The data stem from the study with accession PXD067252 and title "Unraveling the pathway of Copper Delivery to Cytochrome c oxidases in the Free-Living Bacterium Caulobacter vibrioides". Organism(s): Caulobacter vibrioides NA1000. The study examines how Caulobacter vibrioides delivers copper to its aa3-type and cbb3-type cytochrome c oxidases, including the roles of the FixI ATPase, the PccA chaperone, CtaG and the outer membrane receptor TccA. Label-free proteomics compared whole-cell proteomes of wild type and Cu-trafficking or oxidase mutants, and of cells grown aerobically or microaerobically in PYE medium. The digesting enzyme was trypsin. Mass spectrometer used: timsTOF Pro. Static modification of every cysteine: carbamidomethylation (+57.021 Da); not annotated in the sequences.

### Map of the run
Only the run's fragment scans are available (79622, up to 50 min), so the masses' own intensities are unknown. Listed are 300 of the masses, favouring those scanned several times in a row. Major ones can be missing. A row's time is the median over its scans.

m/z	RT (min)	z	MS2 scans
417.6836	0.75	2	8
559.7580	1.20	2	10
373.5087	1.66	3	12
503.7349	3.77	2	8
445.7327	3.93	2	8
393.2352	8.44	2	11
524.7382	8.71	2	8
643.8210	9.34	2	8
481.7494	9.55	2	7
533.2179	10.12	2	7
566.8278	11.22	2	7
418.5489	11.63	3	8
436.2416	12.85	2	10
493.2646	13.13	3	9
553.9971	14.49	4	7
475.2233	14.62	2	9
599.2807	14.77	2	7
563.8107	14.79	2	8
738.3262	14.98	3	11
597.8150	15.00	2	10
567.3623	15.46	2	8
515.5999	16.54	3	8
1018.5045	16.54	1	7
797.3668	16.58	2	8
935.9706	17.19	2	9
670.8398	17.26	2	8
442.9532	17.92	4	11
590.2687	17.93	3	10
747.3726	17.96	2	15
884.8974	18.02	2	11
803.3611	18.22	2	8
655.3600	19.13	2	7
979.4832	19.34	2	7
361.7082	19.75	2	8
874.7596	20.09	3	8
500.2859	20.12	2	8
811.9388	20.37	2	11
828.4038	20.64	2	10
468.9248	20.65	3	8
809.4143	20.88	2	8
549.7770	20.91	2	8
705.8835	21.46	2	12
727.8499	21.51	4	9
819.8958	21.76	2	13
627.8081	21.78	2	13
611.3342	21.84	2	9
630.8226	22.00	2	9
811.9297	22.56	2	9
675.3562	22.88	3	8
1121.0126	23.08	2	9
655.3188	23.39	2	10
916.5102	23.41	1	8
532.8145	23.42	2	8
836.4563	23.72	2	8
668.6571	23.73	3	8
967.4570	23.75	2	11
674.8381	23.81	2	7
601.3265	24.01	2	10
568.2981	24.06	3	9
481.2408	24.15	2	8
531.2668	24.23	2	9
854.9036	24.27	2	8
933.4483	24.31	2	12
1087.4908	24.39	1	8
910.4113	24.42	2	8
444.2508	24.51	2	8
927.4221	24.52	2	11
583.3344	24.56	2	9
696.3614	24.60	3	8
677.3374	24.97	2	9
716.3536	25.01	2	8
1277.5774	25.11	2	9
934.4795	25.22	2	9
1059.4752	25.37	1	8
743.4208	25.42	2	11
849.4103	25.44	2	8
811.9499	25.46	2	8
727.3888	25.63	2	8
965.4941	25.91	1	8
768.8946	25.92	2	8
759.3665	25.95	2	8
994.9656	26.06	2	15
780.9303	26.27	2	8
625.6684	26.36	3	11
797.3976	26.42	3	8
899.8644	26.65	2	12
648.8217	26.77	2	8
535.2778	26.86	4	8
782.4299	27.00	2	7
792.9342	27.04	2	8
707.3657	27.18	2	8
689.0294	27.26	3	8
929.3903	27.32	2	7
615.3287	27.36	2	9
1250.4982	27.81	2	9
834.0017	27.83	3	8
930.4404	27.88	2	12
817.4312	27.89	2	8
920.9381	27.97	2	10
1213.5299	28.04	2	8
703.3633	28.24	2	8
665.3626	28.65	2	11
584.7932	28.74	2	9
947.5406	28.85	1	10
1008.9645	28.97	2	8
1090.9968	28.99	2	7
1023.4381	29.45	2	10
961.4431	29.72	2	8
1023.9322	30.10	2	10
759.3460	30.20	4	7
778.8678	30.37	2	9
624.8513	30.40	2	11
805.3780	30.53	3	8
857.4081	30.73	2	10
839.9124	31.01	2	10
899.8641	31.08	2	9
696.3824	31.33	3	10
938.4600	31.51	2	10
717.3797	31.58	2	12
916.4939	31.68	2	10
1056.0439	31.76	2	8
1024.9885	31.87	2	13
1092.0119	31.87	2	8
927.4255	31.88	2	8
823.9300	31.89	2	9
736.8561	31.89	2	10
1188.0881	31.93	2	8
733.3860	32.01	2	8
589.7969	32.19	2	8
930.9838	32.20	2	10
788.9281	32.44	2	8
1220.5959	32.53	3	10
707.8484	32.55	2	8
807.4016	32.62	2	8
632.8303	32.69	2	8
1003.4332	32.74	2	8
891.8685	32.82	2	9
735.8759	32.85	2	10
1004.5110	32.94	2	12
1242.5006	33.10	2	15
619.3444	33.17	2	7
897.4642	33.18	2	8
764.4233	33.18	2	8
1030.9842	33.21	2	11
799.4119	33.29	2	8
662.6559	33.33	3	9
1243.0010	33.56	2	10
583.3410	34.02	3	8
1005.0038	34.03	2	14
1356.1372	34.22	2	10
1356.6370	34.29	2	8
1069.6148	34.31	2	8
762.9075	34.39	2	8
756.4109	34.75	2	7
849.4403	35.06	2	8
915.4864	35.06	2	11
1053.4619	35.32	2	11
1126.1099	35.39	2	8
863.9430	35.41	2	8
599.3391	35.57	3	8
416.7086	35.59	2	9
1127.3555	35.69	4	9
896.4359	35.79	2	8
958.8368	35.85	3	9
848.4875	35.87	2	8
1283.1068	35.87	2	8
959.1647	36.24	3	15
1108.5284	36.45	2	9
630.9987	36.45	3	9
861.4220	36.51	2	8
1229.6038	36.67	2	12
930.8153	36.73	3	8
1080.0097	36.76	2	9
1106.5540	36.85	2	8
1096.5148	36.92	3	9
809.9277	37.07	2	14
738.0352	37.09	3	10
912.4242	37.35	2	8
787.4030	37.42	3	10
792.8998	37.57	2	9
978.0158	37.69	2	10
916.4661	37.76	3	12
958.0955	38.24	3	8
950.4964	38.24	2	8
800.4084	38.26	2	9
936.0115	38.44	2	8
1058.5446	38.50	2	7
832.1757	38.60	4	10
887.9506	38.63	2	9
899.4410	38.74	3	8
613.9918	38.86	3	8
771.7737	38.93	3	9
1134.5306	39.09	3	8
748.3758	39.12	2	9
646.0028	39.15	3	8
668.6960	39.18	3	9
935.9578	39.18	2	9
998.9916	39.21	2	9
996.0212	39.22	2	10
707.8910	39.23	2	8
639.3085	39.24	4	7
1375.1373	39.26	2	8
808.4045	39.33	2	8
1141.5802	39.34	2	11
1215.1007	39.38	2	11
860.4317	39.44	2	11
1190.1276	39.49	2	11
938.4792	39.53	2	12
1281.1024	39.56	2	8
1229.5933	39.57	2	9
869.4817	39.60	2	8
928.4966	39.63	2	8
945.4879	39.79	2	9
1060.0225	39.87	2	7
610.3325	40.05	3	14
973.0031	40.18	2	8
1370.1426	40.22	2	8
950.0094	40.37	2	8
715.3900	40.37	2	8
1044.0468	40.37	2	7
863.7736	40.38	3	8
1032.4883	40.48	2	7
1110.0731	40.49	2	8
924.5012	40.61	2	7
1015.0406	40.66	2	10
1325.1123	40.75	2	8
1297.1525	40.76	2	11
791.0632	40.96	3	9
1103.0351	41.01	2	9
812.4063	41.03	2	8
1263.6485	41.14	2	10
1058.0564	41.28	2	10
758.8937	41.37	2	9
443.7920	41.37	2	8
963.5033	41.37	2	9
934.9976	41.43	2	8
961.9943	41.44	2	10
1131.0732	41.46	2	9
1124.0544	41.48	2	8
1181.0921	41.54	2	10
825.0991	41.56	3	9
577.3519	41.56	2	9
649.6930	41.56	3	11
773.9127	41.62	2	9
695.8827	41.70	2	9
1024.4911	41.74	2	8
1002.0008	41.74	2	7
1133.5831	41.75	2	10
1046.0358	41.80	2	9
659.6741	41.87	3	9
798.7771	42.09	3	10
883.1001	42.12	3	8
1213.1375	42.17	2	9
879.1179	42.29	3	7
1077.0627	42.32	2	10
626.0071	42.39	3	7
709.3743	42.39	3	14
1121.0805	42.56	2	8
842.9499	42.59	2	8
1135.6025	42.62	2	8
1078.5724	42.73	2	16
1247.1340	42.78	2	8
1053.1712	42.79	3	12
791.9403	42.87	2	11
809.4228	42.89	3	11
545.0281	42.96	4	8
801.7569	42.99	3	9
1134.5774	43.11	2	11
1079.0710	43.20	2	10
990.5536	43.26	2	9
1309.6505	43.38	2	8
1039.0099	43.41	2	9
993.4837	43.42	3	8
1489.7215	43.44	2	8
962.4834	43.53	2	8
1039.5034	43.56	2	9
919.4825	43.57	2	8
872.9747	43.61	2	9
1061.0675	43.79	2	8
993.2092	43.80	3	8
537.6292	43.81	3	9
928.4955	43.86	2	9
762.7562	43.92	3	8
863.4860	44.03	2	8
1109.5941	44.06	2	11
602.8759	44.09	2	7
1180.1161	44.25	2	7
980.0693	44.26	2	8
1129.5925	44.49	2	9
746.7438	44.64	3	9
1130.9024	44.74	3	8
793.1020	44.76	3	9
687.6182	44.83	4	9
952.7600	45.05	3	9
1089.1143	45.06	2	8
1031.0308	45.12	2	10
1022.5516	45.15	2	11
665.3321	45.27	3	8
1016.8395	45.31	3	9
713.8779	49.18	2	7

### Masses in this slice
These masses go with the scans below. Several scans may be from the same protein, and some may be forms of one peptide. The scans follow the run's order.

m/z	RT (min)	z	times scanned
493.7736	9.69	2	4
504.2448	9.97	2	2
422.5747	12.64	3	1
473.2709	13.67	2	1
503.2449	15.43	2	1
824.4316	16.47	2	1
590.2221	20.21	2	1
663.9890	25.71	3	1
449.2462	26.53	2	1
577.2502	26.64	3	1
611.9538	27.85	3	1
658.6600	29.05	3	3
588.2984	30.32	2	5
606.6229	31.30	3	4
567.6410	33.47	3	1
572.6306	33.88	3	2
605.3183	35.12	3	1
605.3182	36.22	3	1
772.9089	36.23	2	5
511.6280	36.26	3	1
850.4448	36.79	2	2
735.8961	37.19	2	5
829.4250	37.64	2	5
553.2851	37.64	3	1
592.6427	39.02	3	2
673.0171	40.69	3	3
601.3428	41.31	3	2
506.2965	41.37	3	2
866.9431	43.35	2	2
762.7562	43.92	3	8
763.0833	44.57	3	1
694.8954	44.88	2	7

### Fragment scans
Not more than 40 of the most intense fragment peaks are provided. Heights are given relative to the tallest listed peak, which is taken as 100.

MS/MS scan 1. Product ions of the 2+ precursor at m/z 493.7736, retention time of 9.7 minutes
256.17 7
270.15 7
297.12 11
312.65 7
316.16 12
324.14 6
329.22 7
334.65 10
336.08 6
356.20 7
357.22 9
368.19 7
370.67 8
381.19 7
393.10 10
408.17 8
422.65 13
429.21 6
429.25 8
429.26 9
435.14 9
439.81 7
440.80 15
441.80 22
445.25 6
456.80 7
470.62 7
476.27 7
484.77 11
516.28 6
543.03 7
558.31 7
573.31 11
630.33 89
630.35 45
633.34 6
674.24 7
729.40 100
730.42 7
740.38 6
Candidate: EKVGGAAQAR (firm)
Ion assignments:
256.17 7 ?
270.15 7 ?
297.12 11 ?
312.65 7 ?
316.16 12 ?
324.14 6 ?
329.22 7 a3
334.65 10 ?
336.08 6 ?
356.20 7 ?
357.22 9 ?
368.19 7 ?
370.67 8 ?
381.19 7 ?
393.10 10 ?
408.17 8 ?
422.65 13 ?
429.21 6 ?
429.25 8 y9^2+
429.26 9 ?
435.14 9 ?
439.81 7 ?
440.80 15 ?
441.80 22 ?
445.25 6 y4
456.80 7 ?
470.62 7 ?
476.27 7 ?
484.77 11 p-H2O^2+
516.28 6 y5
543.03 7 ?
558.31 7 ?
573.31 11 y6
630.33 89 y7
630.35 45 ?
633.34 6 ?
674.24 7 ?
729.40 100 y8
730.42 7 ?
740.38 6 ?

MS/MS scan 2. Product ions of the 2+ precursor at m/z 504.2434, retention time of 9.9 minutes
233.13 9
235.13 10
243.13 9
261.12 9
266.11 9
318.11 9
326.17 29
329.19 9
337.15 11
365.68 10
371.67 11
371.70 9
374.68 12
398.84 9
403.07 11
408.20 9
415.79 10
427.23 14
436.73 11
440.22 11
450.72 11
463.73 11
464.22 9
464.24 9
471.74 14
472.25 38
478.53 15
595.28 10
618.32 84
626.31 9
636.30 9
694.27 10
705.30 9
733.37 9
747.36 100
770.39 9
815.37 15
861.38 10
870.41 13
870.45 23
Candidate: M[Oxidation]LEGEREK (good)
Ion assignments:
233.13 9 a2
235.13 10 ?
243.13 9 ?
261.12 9 ?
266.11 9 ?
318.11 9 ?
326.17 29 b3-CH4SO
329.19 9 ?
337.15 11 ?
365.68 10 ?
371.67 11 ?
371.70 9 ?
374.68 12 ?
398.84 9 ?
403.07 11 ?
408.20 9 ?
415.79 10 ?
427.23 14 ?
436.73 11 ?
440.22 11 ?
450.72 11 ?
463.73 11 ?
464.22 9 ?
464.24 9 ?
471.74 14 ?
472.25 38 p-CH4SO^2+
478.53 15 ?
595.28 10 ?
618.32 84 y5
626.31 9 ?
636.30 9 ?
694.27 10 ?
705.30 9 ?
733.37 9 ?
747.36 100 y6
770.39 9 ?
815.37 15 ?
861.38 10 b7
870.41 13 ?
870.45 23 ?

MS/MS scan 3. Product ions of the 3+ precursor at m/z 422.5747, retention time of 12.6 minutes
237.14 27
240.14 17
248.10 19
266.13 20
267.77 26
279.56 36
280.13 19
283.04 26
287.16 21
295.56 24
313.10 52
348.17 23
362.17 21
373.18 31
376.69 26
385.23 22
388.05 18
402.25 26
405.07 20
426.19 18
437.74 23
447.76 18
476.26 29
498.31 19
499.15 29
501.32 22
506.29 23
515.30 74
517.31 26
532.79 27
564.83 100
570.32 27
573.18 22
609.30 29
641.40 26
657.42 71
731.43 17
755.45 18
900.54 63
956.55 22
Candidate: HVEKDAALARR (firm)
Ion assignments:
237.14 27 b2
240.14 17 ?
248.10 19 ?
266.13 20 ?
267.77 26 ?
279.56 36 ?
280.13 19 ?
283.04 26 ?
287.16 21 ?
295.56 24 ?
313.10 52 ?
348.17 23 b3-H2O
362.17 21 ?
373.18 31 int(EKD)
376.69 26 ?
385.23 22 y3-NH3
388.05 18 ?
402.25 26 ?
405.07 20 ?
426.19 18 ?
437.74 23 ?
447.76 18 ?
476.26 29 b4-H2O
498.31 19 y4-NH3
499.15 29 ?
501.32 22 ?
506.29 23 y9-H2O^2+
515.30 74 y9^2+
517.31 26 ?
532.79 27 ?
564.83 100 y10^2+
570.32 27 ?
573.18 22 ?
609.30 29 b5
641.40 26 ?
657.42 71 y6
731.43 17 ?
755.45 18 ?
900.54 63 y8
956.55 22 ?

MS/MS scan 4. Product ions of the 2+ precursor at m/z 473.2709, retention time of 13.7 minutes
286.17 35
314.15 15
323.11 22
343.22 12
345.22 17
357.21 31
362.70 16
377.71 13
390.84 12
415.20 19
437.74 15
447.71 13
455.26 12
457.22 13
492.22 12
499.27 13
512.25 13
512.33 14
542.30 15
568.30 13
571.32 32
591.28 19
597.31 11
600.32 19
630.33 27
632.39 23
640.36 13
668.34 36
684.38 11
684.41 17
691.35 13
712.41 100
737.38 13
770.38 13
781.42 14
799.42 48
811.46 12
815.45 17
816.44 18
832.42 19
Candidate: IEREALSK (fair)
Ion assignments:
286.17 35 ?
314.15 15 ?
323.11 22 ?
343.22 12 ?
345.22 17 ?
357.21 31 ?
362.70 16 ?
377.71 13 ?
390.84 12 ?
415.20 19 ?
437.74 15 ?
447.71 13 ?
455.26 12 ?
457.22 13 ?
492.22 12 ?
499.27 13 ?
512.25 13 ?
512.33 14 ?
542.30 15 ?
568.30 13 ?
571.32 32 ?
591.28 19 ?
597.31 11 ?
600.32 19 ?
630.33 27 ?
632.39 23 ?
640.36 13 ?
668.34 36 ?
684.38 11 ?
684.41 17 a6
691.35 13 ?
712.41 100 b6
737.38 13 ?
770.38 13 ?
781.42 14 b7-H2O
799.42 48 b7
811.46 12 ?
815.45 17 ?
816.44 18 ?
832.42 19 ?

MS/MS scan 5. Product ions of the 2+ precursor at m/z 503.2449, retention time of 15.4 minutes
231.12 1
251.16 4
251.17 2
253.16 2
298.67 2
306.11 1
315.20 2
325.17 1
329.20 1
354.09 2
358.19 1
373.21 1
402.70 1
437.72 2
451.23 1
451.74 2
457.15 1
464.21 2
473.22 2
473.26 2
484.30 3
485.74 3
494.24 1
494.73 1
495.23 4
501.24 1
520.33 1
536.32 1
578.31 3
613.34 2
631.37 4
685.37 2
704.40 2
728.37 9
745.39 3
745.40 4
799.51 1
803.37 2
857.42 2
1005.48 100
Candidate: MEDELRGR (good)
Ion assignments:
231.12 1 ?
251.16 4 ?
251.17 2 y4^2+
253.16 2 ?
298.67 2 ?
306.11 1 ?
315.20 2 ?
325.17 1 ?
329.20 1 ?
354.09 2 ?
358.19 1 ?
373.21 1 ?
402.70 1 ?
437.72 2 y7^2+
451.23 1 ?
451.74 2 ?
457.15 1 ?
464.21 2 ?
473.22 2 ?
473.26 2 ?
484.30 3 y4-NH3
485.74 3 ?
494.24 1 p-H2O^2+
494.73 1 p-NH3^2+
495.23 4 ?
501.24 1 ?
520.33 1 ?
536.32 1 ?
578.31 3 ?
613.34 2 y5-NH3
631.37 4 ?
685.37 2 ?
704.40 2 ?
728.37 9 y6-NH3
745.39 3 ?
745.40 4 y6
799.51 1 ?
803.37 2 ?
857.42 2 y7-NH3
1005.48 100 p

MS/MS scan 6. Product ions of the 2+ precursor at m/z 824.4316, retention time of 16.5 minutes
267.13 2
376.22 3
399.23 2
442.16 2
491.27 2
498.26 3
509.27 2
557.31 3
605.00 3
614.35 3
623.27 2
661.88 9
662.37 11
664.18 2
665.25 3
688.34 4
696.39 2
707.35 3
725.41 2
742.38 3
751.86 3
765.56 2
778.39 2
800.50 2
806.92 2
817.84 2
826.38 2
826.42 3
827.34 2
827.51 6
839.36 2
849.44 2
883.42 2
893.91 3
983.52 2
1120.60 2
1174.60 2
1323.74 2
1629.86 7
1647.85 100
Candidate: IEREALSKETDAASK (good)
Ion assignments:
267.13 2 ?
376.22 3 y4
399.23 2 b3
442.16 2 ?
491.27 2 ?
498.26 3 ?
509.27 2 ?
557.31 3 ?
605.00 3 ?
614.35 3 ?
623.27 2 ?
661.88 9 ?
662.37 11 ?
664.18 2 ?
665.25 3 ?
688.34 4 ?
696.39 2 ?
707.35 3 ?
725.41 2 ?
742.38 3 b14-H2O^2+
751.86 3 ?
765.56 2 ?
778.39 2 ?
800.50 2 ?
806.92 2 ?
817.84 2 ?
826.38 2 ?
826.42 3 ?
827.34 2 ?
827.51 6 ?
839.36 2 ?
849.44 2 y8
883.42 2 ?
893.91 3 ?
983.52 2 ?
1120.60 2 y11
1174.60 2 ?
1323.74 2 ?
1629.86 7 ?
1647.85 100 p

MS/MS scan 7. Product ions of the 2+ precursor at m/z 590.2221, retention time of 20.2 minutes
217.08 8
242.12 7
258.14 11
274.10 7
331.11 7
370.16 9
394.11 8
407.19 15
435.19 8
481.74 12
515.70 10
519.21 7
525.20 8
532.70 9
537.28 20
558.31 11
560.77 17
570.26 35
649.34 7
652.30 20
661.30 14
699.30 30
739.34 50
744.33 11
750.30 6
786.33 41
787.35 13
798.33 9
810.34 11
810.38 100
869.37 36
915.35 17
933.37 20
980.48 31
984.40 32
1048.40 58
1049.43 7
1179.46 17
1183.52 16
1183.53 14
Candidate: MDM[Oxidation]SEYMEK (firm)
Ion assignments:
217.08 8 ?
242.12 7 ?
258.14 11 y2-H2O
274.10 7 ?
331.11 7 ?
370.16 9 ?
394.11 8 b3
407.19 15 y3
435.19 8 ?
481.74 12 ?
515.70 10 y8-H2O^2+
519.21 7 ?
525.20 8 ?
532.70 9 ?
537.28 20 ?
558.31 11 ?
560.77 17 ?
570.26 35 y4
649.34 7 ?
652.30 20 ?
661.30 14 ?
699.30 30 y5
739.34 50 ?
744.33 11 ?
750.30 6 ?
786.33 41 y6
787.35 13 ?
798.33 9 ?
810.34 11 ?
810.38 100 ?
869.37 36 y7-CH4SO
915.35 17 y7-H2O
933.37 20 y7
980.48 31 ?
984.40 32 y8-CH4SO
1048.40 58 y8
1049.43 7 ?
1179.46 17 ?
1183.52 16 ?
1183.53 14 ?

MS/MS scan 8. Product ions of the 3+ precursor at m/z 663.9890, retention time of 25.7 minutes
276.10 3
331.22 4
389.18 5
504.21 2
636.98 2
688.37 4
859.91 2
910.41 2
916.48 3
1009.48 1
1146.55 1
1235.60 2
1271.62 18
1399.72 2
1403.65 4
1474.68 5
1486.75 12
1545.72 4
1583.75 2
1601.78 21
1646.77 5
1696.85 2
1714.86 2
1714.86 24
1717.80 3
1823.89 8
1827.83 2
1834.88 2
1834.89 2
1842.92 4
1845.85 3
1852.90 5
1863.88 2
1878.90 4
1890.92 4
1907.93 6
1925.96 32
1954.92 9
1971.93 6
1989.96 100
Candidate: M[Oxidation]QIDSKPEELDEIDRR (firm)
Ion assignments:
276.10 3 b2
331.22 4 y2
389.18 5 b3
504.21 2 b4
636.98 2 ?
688.37 4 y5
859.91 2 ?
910.41 2 ?
916.48 3 y7
1009.48 1 ?
1146.55 1 ?
1235.60 2 ?
1271.62 18 y10
1399.72 2 y11
1403.65 4 ?
1474.68 5 ?
1486.75 12 y12
1545.72 4 ?
1583.75 2 y13-H2O
1601.78 21 y13
1646.77 5 ?
1696.85 2 y14-H2O
1714.86 2 ?
1714.86 24 y14
1717.80 3 ?
1823.89 8 ?
1827.83 2 ?
1834.88 2 ?
1834.89 2 ?
1842.92 4 y15
1845.85 3 ?
1852.90 5 ?
1863.88 2 ?
1878.90 4 ?
1890.92 4 ?
1907.93 6 ?
1925.96 32 ?
1954.92 9 ?
1971.93 6 ?
1989.96 100 p
Further peaks fit a co-eluting peptide: AAEATAAGAEHVGADDLYEK (3+), giving y8 at 910.41; y9 at 1009.48; y10 at 1146.55; y13 at 1403.65; y14 at 1474.68; y15 at 1545.72; y16 at 1646.77; y17 at 1717.80

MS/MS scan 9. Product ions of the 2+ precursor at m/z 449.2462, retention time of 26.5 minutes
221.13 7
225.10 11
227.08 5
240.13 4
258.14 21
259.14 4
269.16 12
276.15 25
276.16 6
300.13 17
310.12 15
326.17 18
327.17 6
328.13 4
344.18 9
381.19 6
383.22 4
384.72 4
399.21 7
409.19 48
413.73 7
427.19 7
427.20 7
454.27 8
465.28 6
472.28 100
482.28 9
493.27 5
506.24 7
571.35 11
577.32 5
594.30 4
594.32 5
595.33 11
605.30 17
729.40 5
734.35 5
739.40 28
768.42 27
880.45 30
Candidate: WT[Dehydrated]GVPVEK (speculative)
Ion assignments:
221.13 7 ?
225.10 11 ?
227.08 5 ?
240.13 4 int(T[Dehydrated]GV)
258.14 21 y2-H2O
259.14 4 ?
269.16 12 ?
276.15 25 y2
276.16 6 ?
300.13 17 ?
310.12 15 ?
326.17 18 int(PVE)
327.17 6 ?
328.13 4 ?
344.18 9 ?
381.19 6 ?
383.22 4 ?
384.72 4 ?
399.21 7 ?
409.19 48 ?
413.73 7 ?
427.19 7 ?
427.20 7 ?
454.27 8 y4-H2O
465.28 6 ?
472.28 100 y4
482.28 9 ?
493.27 5 ?
506.24 7 ?
571.35 11 y5
577.32 5 ?
594.30 4 ?
594.32 5 ?
595.33 11 ?
605.30 17 ?
729.40 5 ?
734.35 5 ?
739.40 28 ?
768.42 27 ?
880.45 30 ?

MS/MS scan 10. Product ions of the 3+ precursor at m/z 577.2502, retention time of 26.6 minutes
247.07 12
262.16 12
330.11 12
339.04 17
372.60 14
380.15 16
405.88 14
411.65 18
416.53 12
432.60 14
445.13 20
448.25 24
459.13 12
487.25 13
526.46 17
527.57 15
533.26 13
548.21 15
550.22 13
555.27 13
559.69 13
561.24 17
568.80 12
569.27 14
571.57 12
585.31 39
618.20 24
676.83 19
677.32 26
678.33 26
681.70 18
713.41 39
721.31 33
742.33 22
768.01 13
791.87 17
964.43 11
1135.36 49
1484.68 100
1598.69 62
Candidate: MDMSEYMEKHSVSR (firm)
Ion assignments:
247.07 12 b2
262.16 12 y2
330.11 12 ?
339.04 17 ?
372.60 14 ?
380.15 16 int(SEY)
405.88 14 ?
411.65 18 ?
416.53 12 ?
432.60 14 ?
445.13 20 ?
448.25 24 y4
459.13 12 ?
487.25 13 y8^2+
526.46 17 ?
527.57 15 ?
533.26 13 ?
548.21 15 ?
550.22 13 ?
555.27 13 ?
559.69 13 ?
561.24 17 ?
568.80 12 ?
569.27 14 ?
571.57 12 p-NH3^3+
585.31 39 y5
618.20 24 ?
676.83 19 y11^2+
677.32 26 y11^2+ isotope
678.33 26 ?
681.70 18 ?
713.41 39 y6
721.31 33 ?
742.33 22 y12^2+
768.01 13 ?
791.87 17 ?
964.43 11 ?
1135.36 49 ?
1484.68 100 ?
1598.69 62 y13

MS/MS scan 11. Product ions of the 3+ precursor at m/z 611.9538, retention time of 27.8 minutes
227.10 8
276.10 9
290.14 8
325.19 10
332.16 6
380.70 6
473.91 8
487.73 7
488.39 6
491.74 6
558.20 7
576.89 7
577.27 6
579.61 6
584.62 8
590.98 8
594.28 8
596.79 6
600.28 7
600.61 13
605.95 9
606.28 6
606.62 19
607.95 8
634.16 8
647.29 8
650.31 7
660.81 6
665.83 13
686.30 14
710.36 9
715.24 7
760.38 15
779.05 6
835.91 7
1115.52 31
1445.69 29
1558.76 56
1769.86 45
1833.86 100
Compared with scan 8, the neutral mass is about 156.11 Da lighter. Recurring here: that scan's b2. Shifted by that mass: that scan's y7 to 760.38 (y6 here), y10 to 1115.52 (y9 here), y13 to 1445.69 (y12 here), y14 to 1558.76 (y13 here).
Candidate: M[Oxidation]QIDSKPEELDEIDR (firm)
Ion assignments:
227.10 8 ?
276.10 9 b2
290.14 8 y2
325.19 10 b3-CH4SO
332.16 6 ?
380.70 6 y6^2+
473.91 8 ?
487.73 7 ?
488.39 6 ?
491.74 6 ?
558.20 7 ?
576.89 7 ?
577.27 6 ?
579.61 6 ?
584.62 8 ?
590.98 8 ?
594.28 8 b10^2+
596.79 6 ?
600.28 7 ?
600.61 13 ?
605.95 9 p-H2O^3+
606.28 6 p-NH3^3+
606.62 19 ?
607.95 8 ?
634.16 8 ?
647.29 8 y5
650.31 7 ?
660.81 6 ?
665.83 13 y11^2+
686.30 14 ?
710.36 9 ?
715.24 7 ?
760.38 15 y6
779.05 6 ?
835.91 7 ?
1115.52 31 y9
1445.69 29 y12
1558.76 56 y13
1769.86 45 ?
1833.86 100 p

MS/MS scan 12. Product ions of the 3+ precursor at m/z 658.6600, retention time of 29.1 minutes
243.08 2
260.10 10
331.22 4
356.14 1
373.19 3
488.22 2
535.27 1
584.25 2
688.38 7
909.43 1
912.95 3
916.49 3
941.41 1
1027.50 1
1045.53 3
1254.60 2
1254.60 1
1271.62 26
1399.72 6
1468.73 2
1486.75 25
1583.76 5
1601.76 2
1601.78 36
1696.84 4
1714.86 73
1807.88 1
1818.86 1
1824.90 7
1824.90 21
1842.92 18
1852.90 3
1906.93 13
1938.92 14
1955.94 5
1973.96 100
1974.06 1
Relative to scan 8, the neutral mass is about 15.99 Da lighter. The peaks in common include that scan's y5, y7, y10, y11, y12, y13, y14 and y15. Moved by the same mass: scan 8's b3 to 373.19, b4 to 488.22.
Candidate: MQIDSKPEELDEIDRR (firm)
Ion assignments:
243.08 2 b2-NH3
260.10 10 b2
331.22 4 y2
356.14 1 int(PEE)
373.19 3 b3
488.22 2 b4
535.27 1 ?
584.25 2 ?
688.38 7 y5
909.43 1 ?
912.95 3 y15-H2O^2+
916.49 3 y7
941.41 1 ?
1027.50 1 ?
1045.53 3 y8
1254.60 2 y10-NH3
1254.60 1 ?
1271.62 26 y10
1399.72 6 y11
1468.73 2 y12-H2O
1486.75 25 y12
1583.76 5 y13-H2O
1601.76 2 ?
1601.78 36 y13
1696.84 4 y14-H2O
1714.86 73 y14
1807.88 1 ?
1818.86 1 ?
1824.90 7 ?
1824.90 21 y15-H2O
1842.92 18 y15
1852.90 3 ?
1906.93 13 ?
1938.92 14 ?
1955.94 5 ?
1973.96 100 p
1974.06 1 ?

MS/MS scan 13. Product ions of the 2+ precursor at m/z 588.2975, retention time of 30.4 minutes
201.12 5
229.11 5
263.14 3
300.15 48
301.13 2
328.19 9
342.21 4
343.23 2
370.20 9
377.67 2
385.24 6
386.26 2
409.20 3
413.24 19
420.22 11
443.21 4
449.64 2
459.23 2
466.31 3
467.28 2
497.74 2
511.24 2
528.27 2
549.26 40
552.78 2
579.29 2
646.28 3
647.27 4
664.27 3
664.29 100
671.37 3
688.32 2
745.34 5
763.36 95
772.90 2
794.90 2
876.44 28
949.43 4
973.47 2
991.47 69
Candidate: AIDLVDEASSR (firm)
Ion assignments:
201.12 5 ?
229.11 5 ?
263.14 3 ?
300.15 48 b3
301.13 2 ?
328.19 9 int(DLV)
342.21 4 ?
343.23 2 ?
370.20 9 ?
377.67 2 ?
385.24 6 a4
386.26 2 ?
409.20 3 ?
413.24 19 b4
420.22 11 y4
443.21 4 int(DLVD)
449.64 2 ?
459.23 2 ?
466.31 3 ?
467.28 2 ?
497.74 2 ?
511.24 2 ?
528.27 2 ?
549.26 40 y5
552.78 2 y10^2+
579.29 2 p-H2O^2+
646.28 3 y6-H2O
647.27 4 y6-NH3
664.27 3 ?
664.29 100 y6
671.37 3 ?
688.32 2 ?
745.34 5 y7-H2O
763.36 95 y7
772.90 2 ?
794.90 2 ?
876.44 28 y8
949.43 4 ?
973.47 2 y9-H2O
991.47 69 y9

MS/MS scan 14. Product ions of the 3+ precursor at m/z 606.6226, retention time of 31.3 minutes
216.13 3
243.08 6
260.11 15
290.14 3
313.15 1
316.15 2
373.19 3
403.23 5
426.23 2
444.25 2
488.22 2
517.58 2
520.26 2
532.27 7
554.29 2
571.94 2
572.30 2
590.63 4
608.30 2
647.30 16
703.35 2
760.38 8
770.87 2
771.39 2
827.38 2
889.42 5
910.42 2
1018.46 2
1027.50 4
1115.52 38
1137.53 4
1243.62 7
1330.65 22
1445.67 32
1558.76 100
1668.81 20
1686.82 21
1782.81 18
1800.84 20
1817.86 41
Compared with scan 11, the neutral mass is about 15.99 Da lighter. The peaks in common include scan 11's y2, y5, y6, y9, y12 and y13. Shifted by that mass: scan 11's b2 to 260.11.
Candidate: MQIDSKPEELDEIDR (firm)
Ion assignments:
216.13 3 int(SK)
243.08 6 b2-NH3
260.11 15 b2
290.14 3 y2
313.15 1 ?
316.15 2 int(IDS)
373.19 3 b3
403.23 5 y3
426.23 2 ?
444.25 2 ?
488.22 2 b4
517.58 2 ?
520.26 2 ?
532.27 7 y4
554.29 2 ?
571.94 2 ?
572.30 2 ?
590.63 4 ?
608.30 2 ?
647.30 16 y5
703.35 2 b6
760.38 8 y6
770.87 2 y13-H2O^2+
771.39 2 ?
827.38 2 ?
889.42 5 y7
910.42 2 ?
1018.46 2 y8
1027.50 4 ?
1115.52 38 y9
1137.53 4 ?
1243.62 7 y10
1330.65 22 y11
1445.67 32 y12
1558.76 100 y13
1668.81 20 y14-H2O
1686.82 21 y14
1782.81 18 ?
1800.84 20 ?
1817.86 41 p

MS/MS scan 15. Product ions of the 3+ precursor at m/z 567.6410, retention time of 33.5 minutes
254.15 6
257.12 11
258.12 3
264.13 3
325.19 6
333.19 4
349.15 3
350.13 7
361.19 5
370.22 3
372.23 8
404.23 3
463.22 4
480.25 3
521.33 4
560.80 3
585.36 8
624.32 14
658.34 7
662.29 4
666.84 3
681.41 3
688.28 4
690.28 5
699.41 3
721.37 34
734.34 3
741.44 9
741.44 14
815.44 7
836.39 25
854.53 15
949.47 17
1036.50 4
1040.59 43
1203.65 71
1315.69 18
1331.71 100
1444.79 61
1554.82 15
Candidate: AGQIQYGEIPALERR (firm)
Ion assignments:
254.15 6 ?
257.12 11 b3
258.12 3 ?
264.13 3 ?
325.19 6 ?
333.19 4 ?
349.15 3 int(QYG)
350.13 7 int(YGE)
361.19 5 ?
370.22 3 ?
372.23 8 ?
404.23 3 ?
463.22 4 ?
480.25 3 b5-H2O
521.33 4 ?
560.80 3 ?
585.36 8 ?
624.32 14 ?
658.34 7 ?
662.29 4 ?
666.84 3 ?
681.41 3 ?
688.28 4 ?
690.28 5 ?
699.41 3 ?
721.37 34 ?
734.34 3 ?
741.44 9 y6
741.44 14 ?
815.44 7 y14^2+
836.39 25 ?
854.53 15 y7
949.47 17 ?
1036.50 4 ?
1040.59 43 y9
1203.65 71 y10
1315.69 18 ?
1331.71 100 y11
1444.79 61 y12
1554.82 15 y13-H2O

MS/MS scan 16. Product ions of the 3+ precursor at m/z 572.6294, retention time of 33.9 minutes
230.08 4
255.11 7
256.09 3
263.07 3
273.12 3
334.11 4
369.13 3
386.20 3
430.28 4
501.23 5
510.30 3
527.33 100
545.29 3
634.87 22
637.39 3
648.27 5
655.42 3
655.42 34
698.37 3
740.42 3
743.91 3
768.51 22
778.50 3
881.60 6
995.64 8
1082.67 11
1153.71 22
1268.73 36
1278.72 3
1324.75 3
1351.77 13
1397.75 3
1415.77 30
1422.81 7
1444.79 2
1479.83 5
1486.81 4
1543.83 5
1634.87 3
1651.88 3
Candidate: GDGAM[Oxidation]DASNLLKPALAR (firm)
Ion assignments:
230.08 4 b3
255.11 7 int(ASN-H2O)
256.09 3 ?
263.07 3 int(M[Oxidation]D)
273.12 3 int(ASN)
334.11 4 int(AM[Oxidation]D)
369.13 3 ?
386.20 3 int(ASNL)
430.28 4 y4
501.23 5 ?
510.30 3 y5-NH3
527.33 100 y5
545.29 3 ?
634.87 22 y12^2+
637.39 3 ?
648.27 5 ?
655.42 3 ?
655.42 34 y6
698.37 3 ?
740.42 3 ?
743.91 3 y14^2+
768.51 22 y7
778.50 3 ?
881.60 6 y8
995.64 8 y9
1082.67 11 y10
1153.71 22 y11
1268.73 36 y12
1278.72 3 ?
1324.75 3 ?
1351.77 13 y13-CH4SO
1397.75 3 y13-H2O
1415.77 30 y13
1422.81 7 y14-CH4SO
1444.79 2 ?
1479.83 5 y15-CH4SO
1486.81 4 y14
1543.83 5 y15
1634.87 3 ?
1651.88 3 ?

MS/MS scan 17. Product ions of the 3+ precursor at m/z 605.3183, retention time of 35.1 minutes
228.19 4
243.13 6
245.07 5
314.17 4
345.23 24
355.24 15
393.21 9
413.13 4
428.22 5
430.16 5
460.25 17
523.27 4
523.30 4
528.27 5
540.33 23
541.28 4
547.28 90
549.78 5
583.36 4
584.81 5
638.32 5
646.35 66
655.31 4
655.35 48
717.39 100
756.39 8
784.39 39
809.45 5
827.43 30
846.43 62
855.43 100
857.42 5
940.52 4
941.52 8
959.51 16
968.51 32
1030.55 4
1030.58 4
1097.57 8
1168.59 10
Candidate: RVVGQDEALEAVSDAVR (firm)
Ion assignments:
228.19 4 ?
243.13 6 int(LE)
245.07 5 int(DE)
314.17 4 int(EAL)
345.23 24 y3
355.24 15 b3
393.21 9 ?
413.13 4 ?
428.22 5 b8^2+
430.16 5 int(GQDE)
460.25 17 y4
523.27 4 ?
523.30 4 b5-NH3
528.27 5 ?
540.33 23 b5
541.28 4 ?
547.28 90 y5
549.78 5 ?
583.36 4 ?
584.81 5 b11^2+
638.32 5 b6-NH3
646.35 66 y6
655.31 4 ?
655.35 48 b6
717.39 100 y7
756.39 8 ?
784.39 39 b7
809.45 5 ?
827.43 30 a8
846.43 62 y8
855.43 100 b8
857.42 5 ?
940.52 4 a9
941.52 8 ?
959.51 16 y9
968.51 32 b9
1030.55 4 y10
1030.58 4 ?
1097.57 8 ?
1168.59 10 b11

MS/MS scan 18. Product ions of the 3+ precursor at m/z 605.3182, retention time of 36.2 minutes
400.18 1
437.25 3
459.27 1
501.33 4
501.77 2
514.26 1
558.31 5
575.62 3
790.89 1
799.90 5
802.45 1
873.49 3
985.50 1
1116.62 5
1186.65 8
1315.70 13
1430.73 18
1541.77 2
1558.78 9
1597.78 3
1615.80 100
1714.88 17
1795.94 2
Candidate: VVGQDEALEAVSDAVRR (firm)
Ion assignments:
400.18 1 int(VGQD)
437.25 3 y8^2+
459.27 1 ?
501.33 4 y4
501.77 2 y9^2+
514.26 1 ?
558.31 5 y10^2+
575.62 3 ?
790.89 1 ?
799.90 5 y15-NH3^2+
802.45 1 y7
873.49 3 y8
985.50 1 y9-NH3
1116.62 5 ?
1186.65 8 y11
1315.70 13 y12
1430.73 18 y13
1541.77 2 y14-NH3
1558.78 9 y14
1597.78 3 y15-H2O
1615.80 100 y15
1714.88 17 y16
1795.94 2 ?

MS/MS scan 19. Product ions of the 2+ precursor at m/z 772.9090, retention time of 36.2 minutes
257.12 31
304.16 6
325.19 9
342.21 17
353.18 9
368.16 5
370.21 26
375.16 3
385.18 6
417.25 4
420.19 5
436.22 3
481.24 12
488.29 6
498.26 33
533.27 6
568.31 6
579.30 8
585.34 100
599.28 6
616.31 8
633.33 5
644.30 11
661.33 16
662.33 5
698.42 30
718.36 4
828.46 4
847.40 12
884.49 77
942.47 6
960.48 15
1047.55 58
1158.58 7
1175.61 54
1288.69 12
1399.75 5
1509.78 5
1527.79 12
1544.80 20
Against scan 15, the neutral mass is about 156.10 Da lighter. The peaks in common include scan 15's b3. Moved by the same mass: scan 15's y6 to 585.34 (y5 here), y7 to 698.42 (y6 here), y9 to 884.49 (y8 here), y10 to 1047.55 (y9 here), y11 to 1175.61 (y10 here).
Candidate: AGQIQYGEIPALER (firm)
Ion assignments:
257.12 31 b3
304.16 6 y2
325.19 9 ?
342.21 17 ?
353.18 9 b4-NH3
368.16 5 ?
370.21 26 b4
375.16 3 ?
385.18 6 ?
417.25 4 y3
420.19 5 ?
436.22 3 ?
481.24 12 b5-NH3
488.29 6 y4
498.26 33 b5
533.27 6 int(QIQY)
568.31 6 y5-NH3
579.30 8 y10-H2O^2+
585.34 100 y5
599.28 6 ?
616.31 8 ?
633.33 5 ?
644.30 11 b6-NH3
661.33 16 b6
662.33 5 ?
698.42 30 y6
718.36 4 b7
828.46 4 ?
847.40 12 b8
884.49 77 y8
942.47 6 b9-H2O
960.48 15 b9
1047.55 58 y9
1158.58 7 y10-NH3
1175.61 54 y10
1288.69 12 y11
1399.75 5 ?
1509.78 5 ?
1527.79 12 ?
1544.80 20 p

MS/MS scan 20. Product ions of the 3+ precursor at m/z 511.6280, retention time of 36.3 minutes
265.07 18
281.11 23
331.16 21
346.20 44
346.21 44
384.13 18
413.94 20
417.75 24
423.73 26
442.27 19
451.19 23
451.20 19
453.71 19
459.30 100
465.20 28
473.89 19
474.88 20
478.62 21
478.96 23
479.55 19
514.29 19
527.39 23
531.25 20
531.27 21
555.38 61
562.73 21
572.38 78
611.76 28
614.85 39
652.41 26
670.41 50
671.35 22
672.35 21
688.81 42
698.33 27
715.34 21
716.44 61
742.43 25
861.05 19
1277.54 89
Candidate: KLLSLDM[Oxidation]GSLIAGAK (good)
Ion assignments:
265.07 18 ?
281.11 23 ?
331.16 21 ?
346.20 44 ?
346.21 44 y4
384.13 18 ?
413.94 20 ?
417.75 24 ?
423.73 26 y9-NH3^2+
442.27 19 y5-NH3
451.19 23 ?
451.20 19 ?
453.71 19 ?
459.30 100 y5
465.20 28 ?
473.89 19 ?
474.88 20 ?
478.62 21 ?
478.96 23 ?
479.55 19 ?
514.29 19 ?
527.39 23 a5
531.25 20 ?
531.27 21 ?
555.38 61 b5
562.73 21 ?
572.38 78 y6
611.76 28 ?
614.85 39 ?
652.41 26 b6-H2O
670.41 50 b6
671.35 22 ?
672.35 21 ?
688.81 42 ?
698.33 27 ?
715.34 21 ?
716.44 61 y8
742.43 25 ?
861.05 19 ?
1277.54 89 ?

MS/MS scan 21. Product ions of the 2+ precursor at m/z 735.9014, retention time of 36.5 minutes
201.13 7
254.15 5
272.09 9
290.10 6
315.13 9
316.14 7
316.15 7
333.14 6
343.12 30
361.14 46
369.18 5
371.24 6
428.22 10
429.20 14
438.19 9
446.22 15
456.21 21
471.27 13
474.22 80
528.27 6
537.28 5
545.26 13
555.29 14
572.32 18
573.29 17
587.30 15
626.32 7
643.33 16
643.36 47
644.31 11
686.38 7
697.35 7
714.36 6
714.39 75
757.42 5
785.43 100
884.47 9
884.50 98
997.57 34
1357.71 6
Candidate: ISDSAIVAAATLS[Dehydrated]NR (fair)
Ion assignments:
201.13 7 b2
254.15 5 ?
272.09 9 ?
290.10 6 ?
315.13 9 ?
316.14 7 ?
316.15 7 b3
333.14 6 ?
343.12 30 ?
361.14 46 int(SDSA)
369.18 5 ?
371.24 6 ?
428.22 10 ?
429.20 14 ?
438.19 9 ?
446.22 15 ?
456.21 21 b5-H2O
471.27 13 y4
474.22 80 b5
528.27 6 ?
537.28 5 ?
545.26 13 ?
555.29 14 y5-NH3
572.32 18 y5
573.29 17 ?
587.30 15 b6
626.32 7 y6-NH3
643.33 16 ?
643.36 47 y6
644.31 11 ?
686.38 7 b7
697.35 7 ?
714.36 6 ?
714.39 75 y7
757.42 5 b8
785.43 100 y8
884.47 9 ?
884.50 98 y9
997.57 34 y10
1357.71 6 y14

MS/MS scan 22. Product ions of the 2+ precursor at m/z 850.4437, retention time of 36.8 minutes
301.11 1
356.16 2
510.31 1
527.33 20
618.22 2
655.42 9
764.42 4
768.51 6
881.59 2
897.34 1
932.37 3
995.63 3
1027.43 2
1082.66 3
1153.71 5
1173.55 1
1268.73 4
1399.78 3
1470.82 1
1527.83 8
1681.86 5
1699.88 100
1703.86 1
Against scan 16, this peptide measures about 15.99 Da lighter. Shared peaks include scan 16's y5, y6, y7, y8, y9, y10, y11 and y12. Moved by the same mass: scan 16's y13 to 1399.78, y14 to 1470.82, y15 to 1527.83.
Candidate: GDGAMDASNLLKPALAR (firm)
Ion assignments:
301.11 1 b4
356.16 2 ?
510.31 1 y5-NH3
527.33 20 y5
618.22 2 b7
655.42 9 y6
764.42 4 y15^2+
768.51 6 y7
881.59 2 y8
897.34 1 ?
932.37 3 b10
995.63 3 y9
1027.43 2 ?
1082.66 3 y10
1153.71 5 y11
1173.55 1 b12
1268.73 4 y12
1399.78 3 y13
1470.82 1 y14
1527.83 8 y15
1681.86 5 ?
1699.88 100 p
1703.86 1 ?

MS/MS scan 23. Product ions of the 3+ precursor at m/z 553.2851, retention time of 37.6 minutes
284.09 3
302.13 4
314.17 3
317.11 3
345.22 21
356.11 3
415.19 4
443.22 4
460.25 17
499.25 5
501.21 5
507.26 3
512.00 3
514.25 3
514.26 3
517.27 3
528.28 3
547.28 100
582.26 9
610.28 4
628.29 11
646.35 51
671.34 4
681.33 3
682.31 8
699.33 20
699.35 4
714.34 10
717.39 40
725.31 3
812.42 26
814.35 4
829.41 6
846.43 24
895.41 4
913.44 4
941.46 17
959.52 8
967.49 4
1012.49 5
Against scan 18, the neutral mass is about 156.10 Da lighter. Moved by the same mass: scan 18's y4 to 345.22 (y3 here), y7 to 646.35 (y6 here), y8 to 717.39 (y7 here).
Candidate: VVGQDEALEAVSDAVR (firm)
Ion assignments:
284.09 3 ?
302.13 4 int(VSD)
314.17 3 int(EAL)
317.11 3 ?
345.22 21 y3
356.11 3 ?
415.19 4 ?
443.22 4 y4-NH3
460.25 17 y4
499.25 5 b5
501.21 5 ?
507.26 3 ?
512.00 3 ?
514.25 3 ?
514.26 3 ?
517.27 3 ?
528.28 3 ?
547.28 100 y5
582.26 9 ?
610.28 4 b6-H2O
628.29 11 b6
646.35 51 y6
671.34 4 a7
681.33 3 ?
682.31 8 b7-NH3
699.33 20 b7
699.35 4 ?
714.34 10 ?
717.39 40 y7
725.31 3 ?
812.42 26 b8
814.35 4 ?
829.41 6 y8-NH3
846.43 24 y8
895.41 4 ?
913.44 4 ?
941.46 17 b9
959.52 8 y9
967.49 4 ?
1012.49 5 b10

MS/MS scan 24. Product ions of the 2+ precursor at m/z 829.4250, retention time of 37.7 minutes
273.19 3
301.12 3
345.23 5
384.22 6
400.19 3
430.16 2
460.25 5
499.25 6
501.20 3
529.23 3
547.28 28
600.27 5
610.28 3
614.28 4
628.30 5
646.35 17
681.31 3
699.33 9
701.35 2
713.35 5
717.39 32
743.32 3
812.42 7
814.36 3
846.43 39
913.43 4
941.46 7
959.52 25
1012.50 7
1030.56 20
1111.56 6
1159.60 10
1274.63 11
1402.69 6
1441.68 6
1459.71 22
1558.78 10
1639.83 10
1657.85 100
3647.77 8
The same neutral mass as scan 23, in a different charge state and at about the same time. The peaks in common include that scan's b10, y3, y4, y5, y6, y7, y8 and y9.
Candidate: VVGQDEALEAVSDAVR (firm)
Ion assignments:
273.19 3 ?
301.12 3 int(GQD)
345.23 5 y3
384.22 6 b4
400.19 3 int(VGQD)
430.16 2 int(GQDE)
460.25 5 y4
499.25 6 b5
501.20 3 ?
529.23 3 ?
547.28 28 y5
600.27 5 ?
610.28 3 ?
614.28 4 ?
628.30 5 b6
646.35 17 y6
681.31 3 ?
699.33 9 b7
701.35 2 ?
713.35 5 ?
717.39 32 y7
743.32 3 ?
812.42 7 b8
814.36 3 ?
846.43 39 y8
913.43 4 ?
941.46 7 b9
959.52 25 y9
1012.50 7 b10
1030.56 20 y10
1111.56 6 b11
1159.60 10 y11
1274.63 11 y12
1402.69 6 y13
1441.68 6 y14-H2O
1459.71 22 y14
1558.78 10 y15
1639.83 10 ?
1657.85 100 p
3647.77 8 ?

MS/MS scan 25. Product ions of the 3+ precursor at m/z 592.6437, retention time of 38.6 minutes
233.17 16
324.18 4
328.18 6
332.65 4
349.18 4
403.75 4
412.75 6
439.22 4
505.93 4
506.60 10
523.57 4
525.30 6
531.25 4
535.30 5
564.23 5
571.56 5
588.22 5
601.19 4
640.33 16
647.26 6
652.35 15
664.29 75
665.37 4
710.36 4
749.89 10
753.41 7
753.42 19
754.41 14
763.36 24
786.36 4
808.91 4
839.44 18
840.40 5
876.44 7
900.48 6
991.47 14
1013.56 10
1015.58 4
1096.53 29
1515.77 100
Against scan 13, this peptide measures about 600.33 Da heavier. Shared peaks include that scan's y6, y7, y8 and y9. Shifted by that mass: that scan's b3 to 900.48 (b8 here), b4 to 1013.56 (b9 here).
Candidate: FLPDKAIDLVDEASSR (good)
Ion assignments:
233.17 16 a2
324.18 4 ?
328.18 6 int(DLV)
332.65 4 y6^2+
349.18 4 y3
403.75 4 ?
412.75 6 ?
439.22 4 ?
505.93 4 y14^3+
506.60 10 ?
523.57 4 ?
525.30 6 ?
531.25 4 y5-H2O
535.30 5 ?
564.23 5 ?
571.56 5 ?
588.22 5 ?
601.19 4 ?
640.33 16 int(PDKAID)
647.26 6 y6-NH3
652.35 15 y12^2+
664.29 75 y6
665.37 4 ?
710.36 4 ?
749.89 10 ?
753.41 7 ?
753.42 19 ?
754.41 14 ?
763.36 24 y7
786.36 4 ?
808.91 4 ?
839.44 18 ?
840.40 5 ?
876.44 7 y8
900.48 6 b8
991.47 14 y9
1013.56 10 b9
1015.58 4 ?
1096.53 29 ?
1515.77 100 y14

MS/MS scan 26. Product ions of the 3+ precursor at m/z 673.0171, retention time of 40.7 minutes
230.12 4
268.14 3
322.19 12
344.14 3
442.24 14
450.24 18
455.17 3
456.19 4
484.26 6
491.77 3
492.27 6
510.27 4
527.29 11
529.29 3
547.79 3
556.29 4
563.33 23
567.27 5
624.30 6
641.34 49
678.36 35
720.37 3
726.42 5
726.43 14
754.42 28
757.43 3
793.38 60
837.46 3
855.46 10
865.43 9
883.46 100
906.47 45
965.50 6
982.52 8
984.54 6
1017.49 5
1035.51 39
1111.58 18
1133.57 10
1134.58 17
Candidate: QRLENLEVEIDDLQFR (firm)
Ion assignments:
230.12 4 ?
268.14 3 ?
322.19 12 y2
344.14 3 int(IDD)
442.24 14 b7^2+
450.24 18 y3
455.17 3 ?
456.19 4 ?
484.26 6 ?
491.77 3 b8^2+
492.27 6 ?
510.27 4 ?
527.29 11 b4
529.29 3 ?
547.79 3 ?
556.29 4 b9^2+
563.33 23 y4
567.27 5 ?
624.30 6 b5-NH3
641.34 49 b5
678.36 35 y5
720.37 3 ?
726.42 5 a6
726.43 14 ?
754.42 28 b6
757.43 3 ?
793.38 60 y6
837.46 3 ?
855.46 10 ?
865.43 9 ?
883.46 100 b7
906.47 45 y7
965.50 6 b8-NH3
982.52 8 b8
984.54 6 ?
1017.49 5 ?
1035.51 39 y8
1111.58 18 b9
1133.57 10 ?
1134.58 17 y9

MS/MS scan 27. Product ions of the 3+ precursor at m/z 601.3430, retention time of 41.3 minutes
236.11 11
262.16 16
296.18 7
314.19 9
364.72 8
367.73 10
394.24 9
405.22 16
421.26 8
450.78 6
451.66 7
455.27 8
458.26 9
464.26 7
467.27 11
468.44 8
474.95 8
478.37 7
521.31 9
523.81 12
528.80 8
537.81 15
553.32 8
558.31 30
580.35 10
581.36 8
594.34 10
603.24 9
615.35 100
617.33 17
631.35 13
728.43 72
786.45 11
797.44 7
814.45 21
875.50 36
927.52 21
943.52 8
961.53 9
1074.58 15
Candidate: PSKPIGSFLFLGPTGVGK (good)
Ion assignments:
236.11 11 ?
262.16 16 b5^2+
296.18 7 ?
314.19 9 ?
364.72 8 y8^2+
367.73 10 ?
394.24 9 ?
405.22 16 int(IGSF)
421.26 8 ?
450.78 6 ?
451.66 7 ?
455.27 8 b9-H2O^2+
458.26 9 ?
464.26 7 b9^2+
467.27 11 ?
468.44 8 ?
474.95 8 ?
478.37 7 ?
521.31 9 int(FLFL)
523.81 12 ?
528.80 8 b10-H2O^2+
537.81 15 b10^2+
553.32 8 ?
558.31 30 y6
580.35 10 b6
581.36 8 ?
594.34 10 b11^2+
603.24 9 ?
615.35 100 y7
617.33 17 ?
631.35 13 y13-H2O^2+
728.43 72 y8
786.45 11 a8
797.44 7 ?
814.45 21 b8
875.50 36 y9
927.52 21 b9
943.52 8 ?
961.53 9 ?
1074.58 15 b10

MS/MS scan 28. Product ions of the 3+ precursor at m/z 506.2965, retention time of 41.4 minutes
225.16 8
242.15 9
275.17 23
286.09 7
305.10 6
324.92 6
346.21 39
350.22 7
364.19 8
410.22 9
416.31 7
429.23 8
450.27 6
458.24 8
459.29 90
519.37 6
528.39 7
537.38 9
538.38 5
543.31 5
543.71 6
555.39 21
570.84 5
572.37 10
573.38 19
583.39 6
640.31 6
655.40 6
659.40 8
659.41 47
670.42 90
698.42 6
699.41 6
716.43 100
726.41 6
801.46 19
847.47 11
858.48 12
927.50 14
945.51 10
Compared with scan 20, the neutral mass is about 15.99 Da lighter. Recurring here: that scan's b5, b6, y4, y5, y6 and y8.
Candidate: KLLSLDMGSLIAGAK (firm)
Ion assignments:
225.16 8 b2-NH3
242.15 9 int(IAG)
275.17 23 y3
286.09 7 ?
305.10 6 ?
324.92 6 ?
346.21 39 y4
350.22 7 ?
364.19 8 ?
410.22 9 ?
416.31 7 ?
429.23 8 int(LSLD)
450.27 6 ?
458.24 8 ?
459.29 90 y5
519.37 6 ?
528.39 7 ?
537.38 9 b5-H2O
538.38 5 ?
543.31 5 ?
543.71 6 ?
555.39 21 b5
570.84 5 ?
572.37 10 y6
573.38 19 ?
583.39 6 ?
640.31 6 ?
655.40 6 ?
659.40 8 ?
659.41 47 y7
670.42 90 b6
698.42 6 y8-H2O
699.41 6 y8-NH3
716.43 100 y8
726.41 6 ?
801.46 19 b7
847.47 11 y9
858.48 12 b8
927.50 14 b9-H2O
945.51 10 b9

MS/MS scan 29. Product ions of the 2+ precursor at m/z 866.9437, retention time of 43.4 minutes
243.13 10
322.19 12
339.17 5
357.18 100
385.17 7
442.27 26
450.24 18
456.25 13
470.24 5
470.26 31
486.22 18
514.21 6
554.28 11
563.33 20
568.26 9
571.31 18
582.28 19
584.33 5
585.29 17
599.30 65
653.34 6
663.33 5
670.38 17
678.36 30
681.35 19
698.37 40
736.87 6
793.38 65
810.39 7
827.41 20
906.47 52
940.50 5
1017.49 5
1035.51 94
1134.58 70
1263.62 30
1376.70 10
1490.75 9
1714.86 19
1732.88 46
Compared with scan 26, the neutral mass is about 284.16 Da lighter. Shared peaks include scan 26's y2, y3, y4, y5, y6, y7, y8 and y9. Moved by the same mass: that scan's b4 to 243.13 (b2 here), b5 to 357.18 (b3 here), b6 to 470.26 (b4 here), b7 to 599.30 (b5 here), b8 to 698.37 (b6 here).
Candidate: LENLEVEIDDLQFR (firm)
Ion assignments:
243.13 10 b2
322.19 12 y2
339.17 5 b3-H2O
357.18 100 b3
385.17 7 ?
442.27 26 a4
450.24 18 y3
456.25 13 int(NLEV)
470.24 5 ?
470.26 31 b4
486.22 18 int(ENLE)
514.21 6 ?
554.28 11 ?
563.33 20 y4
568.26 9 ?
571.31 18 a5
582.28 19 b5-NH3
584.33 5 ?
585.29 17 ?
599.30 65 b5
653.34 6 ?
663.33 5 ?
670.38 17 a6
678.36 30 y5
681.35 19 b6-NH3
698.37 40 b6
736.87 6 y12-H2O^2+
793.38 65 y6
810.39 7 ?
827.41 20 b7
906.47 52 y7
940.50 5 b8
1017.49 5 ?
1035.51 94 y8
1134.58 70 y9
1263.62 30 y10
1376.70 10 y11
1490.75 9 y12
1714.86 19 ?
1732.88 46 p

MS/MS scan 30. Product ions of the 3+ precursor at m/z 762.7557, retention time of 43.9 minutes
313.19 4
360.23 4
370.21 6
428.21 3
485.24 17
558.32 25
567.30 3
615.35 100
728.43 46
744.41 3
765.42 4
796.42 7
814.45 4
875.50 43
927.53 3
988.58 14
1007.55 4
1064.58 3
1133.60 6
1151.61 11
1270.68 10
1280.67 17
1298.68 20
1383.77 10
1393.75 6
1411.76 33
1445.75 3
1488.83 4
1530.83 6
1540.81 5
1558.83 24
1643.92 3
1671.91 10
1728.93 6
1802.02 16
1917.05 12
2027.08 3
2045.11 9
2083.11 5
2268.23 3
Compared with scan 27, this peptide measures about 484.24 Da heavier. Shared peaks include that scan's y6, y7, y8 and y9. Shifted by that mass: scan 27's b6 to 1064.58 (b11 here), b8 to 1298.68 (b13 here), b9 to 1411.76 (b14 here), b10 to 1558.83 (b15 here).
Candidate: AGLQDPSKPIGSFLFLGPTGVGK (firm)
Ion assignments:
313.19 4 int(PSK)
360.23 4 y4
370.21 6 b4
428.21 3 int(DPSK)
485.24 17 b5
558.32 25 y6
567.30 3 b12-H2O^2+
615.35 100 y7
728.43 46 y8
744.41 3 ?
765.42 4 ?
796.42 7 ?
814.45 4 ?
875.50 43 y9
927.53 3 ?
988.58 14 y10
1007.55 4 b10
1064.58 3 b11
1133.60 6 b12-H2O
1151.61 11 b12
1270.68 10 a13
1280.67 17 b13-H2O
1298.68 20 b13
1383.77 10 a14
1393.75 6 b14-H2O
1411.76 33 b14
1445.75 3 ?
1488.83 4 ?
1530.83 6 a15
1540.81 5 b15-H2O
1558.83 24 b15
1643.92 3 a16
1671.91 10 b16
1728.93 6 b17
1802.02 16 y18
1917.05 12 y19
2027.08 3 ?
2045.11 9 y20
2083.11 5 b21
2268.23 3 ?

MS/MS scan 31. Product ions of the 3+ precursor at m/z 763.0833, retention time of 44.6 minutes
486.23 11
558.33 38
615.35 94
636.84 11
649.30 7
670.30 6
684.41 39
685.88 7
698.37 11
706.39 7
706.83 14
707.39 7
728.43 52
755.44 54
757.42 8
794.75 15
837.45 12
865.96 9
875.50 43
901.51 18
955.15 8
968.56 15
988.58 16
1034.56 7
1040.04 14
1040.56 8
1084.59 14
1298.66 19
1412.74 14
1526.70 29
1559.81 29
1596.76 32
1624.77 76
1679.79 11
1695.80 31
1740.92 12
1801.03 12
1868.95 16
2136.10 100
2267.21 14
Against scan 30, this peptide measures about 0.98 Da heavier. Shared peaks include scan 30's y6, y7, y8, y9 and y10. Shifted by that mass: that scan's b5 to 486.23, b14 to 1412.74, b15 to 1559.81.
Candidate: AGLQ[Deamidated]DPSKPIGSFLFLGPTGVGK (fair)
Ion assignments:
486.23 11 b5
558.33 38 y6
615.35 94 y7
636.84 11 ?
649.30 7 ?
670.30 6 b7
684.41 39 ?
685.88 7 ?
698.37 11 b14-NH3^2+
706.39 7 ?
706.83 14 ?
707.39 7 ?
728.43 52 y8
755.44 54 ?
757.42 8 p-NH3^3+
794.75 15 ?
837.45 12 ?
865.96 9 ?
875.50 43 y9
901.51 18 y18^2+
955.15 8 ?
968.56 15 ?
988.58 16 y10
1034.56 7 ?
1040.04 14 ?
1040.56 8 ?
1084.59 14 ?
1298.66 19 ?
1412.74 14 b14
1526.70 29 ?
1559.81 29 b15
1596.76 32 ?
1624.77 76 ?
1679.79 11 ?
1695.80 31 ?
1740.92 12 ?
1801.03 12 ?
1868.95 16 ?
2136.10 100 ?
2267.21 14 ?

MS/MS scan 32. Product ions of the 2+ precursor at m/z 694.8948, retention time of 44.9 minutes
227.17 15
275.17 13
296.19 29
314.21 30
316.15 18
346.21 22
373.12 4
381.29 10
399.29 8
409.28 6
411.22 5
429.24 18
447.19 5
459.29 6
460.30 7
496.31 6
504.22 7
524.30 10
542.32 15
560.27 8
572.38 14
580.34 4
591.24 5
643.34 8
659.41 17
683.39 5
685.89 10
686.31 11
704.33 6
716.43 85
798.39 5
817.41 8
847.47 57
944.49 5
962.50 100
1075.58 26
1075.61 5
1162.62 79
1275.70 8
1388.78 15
Against scan 28, this peptide measures about 128.09 Da lighter. Shared peaks include scan 28's y3, y4, y5, y6, y7, y8 and y9. Moved by the same mass: scan 28's b6 to 542.32 (b5 here), b9 to 817.41 (b8 here).
Candidate: LLSLDMGSLIAGAK (firm)
Ion assignments:
227.17 15 b2
275.17 13 y3
296.19 29 b3-H2O
314.21 30 b3
316.15 18 int(SLD)
346.21 22 y4
373.12 4 ?
381.29 10 ?
399.29 8 ?
409.28 6 b4-H2O
411.22 5 ?
429.24 18 int(LSLD)
447.19 5 int(SLDM)
459.29 6 y5
460.30 7 ?
496.31 6 ?
504.22 7 ?
524.30 10 b5-H2O
542.32 15 b5
560.27 8 ?
572.38 14 y6
580.34 4 ?
591.24 5 ?
643.34 8 ?
659.41 17 y7
683.39 5 ?
685.89 10 p-H2O^2+
686.31 11 ?
704.33 6 ?
716.43 85 y8
798.39 5 ?
817.41 8 b8
847.47 57 y9
944.49 5 y10-H2O
962.50 100 y10
1075.58 26 y11
1075.61 5 ?
1162.62 79 y12
1275.70 8 y13
1388.78 15 p

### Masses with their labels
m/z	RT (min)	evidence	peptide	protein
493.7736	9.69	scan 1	EKVGGAAQAR	clpB
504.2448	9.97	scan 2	M[Oxidation]LEGEREK	clpB
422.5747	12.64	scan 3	HVEKDAALARR	clpB
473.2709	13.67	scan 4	IEREALSK (uncertain)	clpB, if the peptide is right
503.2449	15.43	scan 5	MEDELRGR	clpB
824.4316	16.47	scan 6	IEREALSKETDAASK	clpB
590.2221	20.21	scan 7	MDM[Oxidation]SEYMEK	clpB
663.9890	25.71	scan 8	M[Oxidation]QIDSKPEELDEIDRR	clpB
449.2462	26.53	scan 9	WT[Dehydrated]GVPVEK (only a guess)	clpB, if the peptide is right
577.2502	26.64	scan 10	MDMSEYMEKHSVSR	clpB
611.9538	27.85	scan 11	M[Oxidation]QIDSKPEELDEIDR	clpB
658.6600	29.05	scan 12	MQIDSKPEELDEIDRR	clpB
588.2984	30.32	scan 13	AIDLVDEASSR	clpB
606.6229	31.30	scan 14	MQIDSKPEELDEIDR	clpB
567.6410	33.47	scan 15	AGQIQYGEIPALERR	clpB
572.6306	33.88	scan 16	GDGAM[Oxidation]DASNLLKPALAR	clpB
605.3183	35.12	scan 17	RVVGQDEALEAVSDAVR	clpB
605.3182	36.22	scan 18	VVGQDEALEAVSDAVRR	clpB
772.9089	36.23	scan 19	AGQIQYGEIPALER	clpB
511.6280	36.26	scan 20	KLLSLDM[Oxidation]GSLIAGAK	clpB
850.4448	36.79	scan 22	GDGAMDASNLLKPALAR	clpB
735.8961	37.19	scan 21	ISDSAIVAAATLS[Dehydrated]NR (uncertain)	clpB, if the peptide is right
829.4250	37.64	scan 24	VVGQDEALEAVSDAVR	clpB
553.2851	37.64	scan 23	VVGQDEALEAVSDAVR	clpB
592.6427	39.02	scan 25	FLPDKAIDLVDEASSR	clpB
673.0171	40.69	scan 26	QRLENLEVEIDDLQFR	clpB
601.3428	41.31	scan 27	PSKPIGSFLFLGPTGVGK	clpB
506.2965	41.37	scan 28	KLLSLDMGSLIAGAK	clpB
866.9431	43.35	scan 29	LENLEVEIDDLQFR	clpB
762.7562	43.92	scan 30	AGLQDPSKPIGSFLFLGPTGVGK	clpB
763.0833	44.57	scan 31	AGLQ[Deamidated]DPSKPIGSFLFLGPTGVGK (uncertain)	clpB, if the peptide is right
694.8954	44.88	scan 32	LLSLDMGSLIAGAK	clpB

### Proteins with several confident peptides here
- Scans 1, 2, 3, 5, 6, 7, 8, 10, 11, 12, 13, 14, 15, 16, 17, 18, 19, 20, 22, 23, 24, 25, 26, 27, 28, 29, 30 and 32: 23 peptides of Chaperone protein ClpB (clpB, Q9A9T4). These scans cover residues 236-250, 289-305, 322-332, 385-400, 403-418, 424-454, 467-476, 498-512, 549-556, 560-584, 587-609 and 630-643 of its 859 residues. Scans 4, 9, 21 and 31 may belong here too.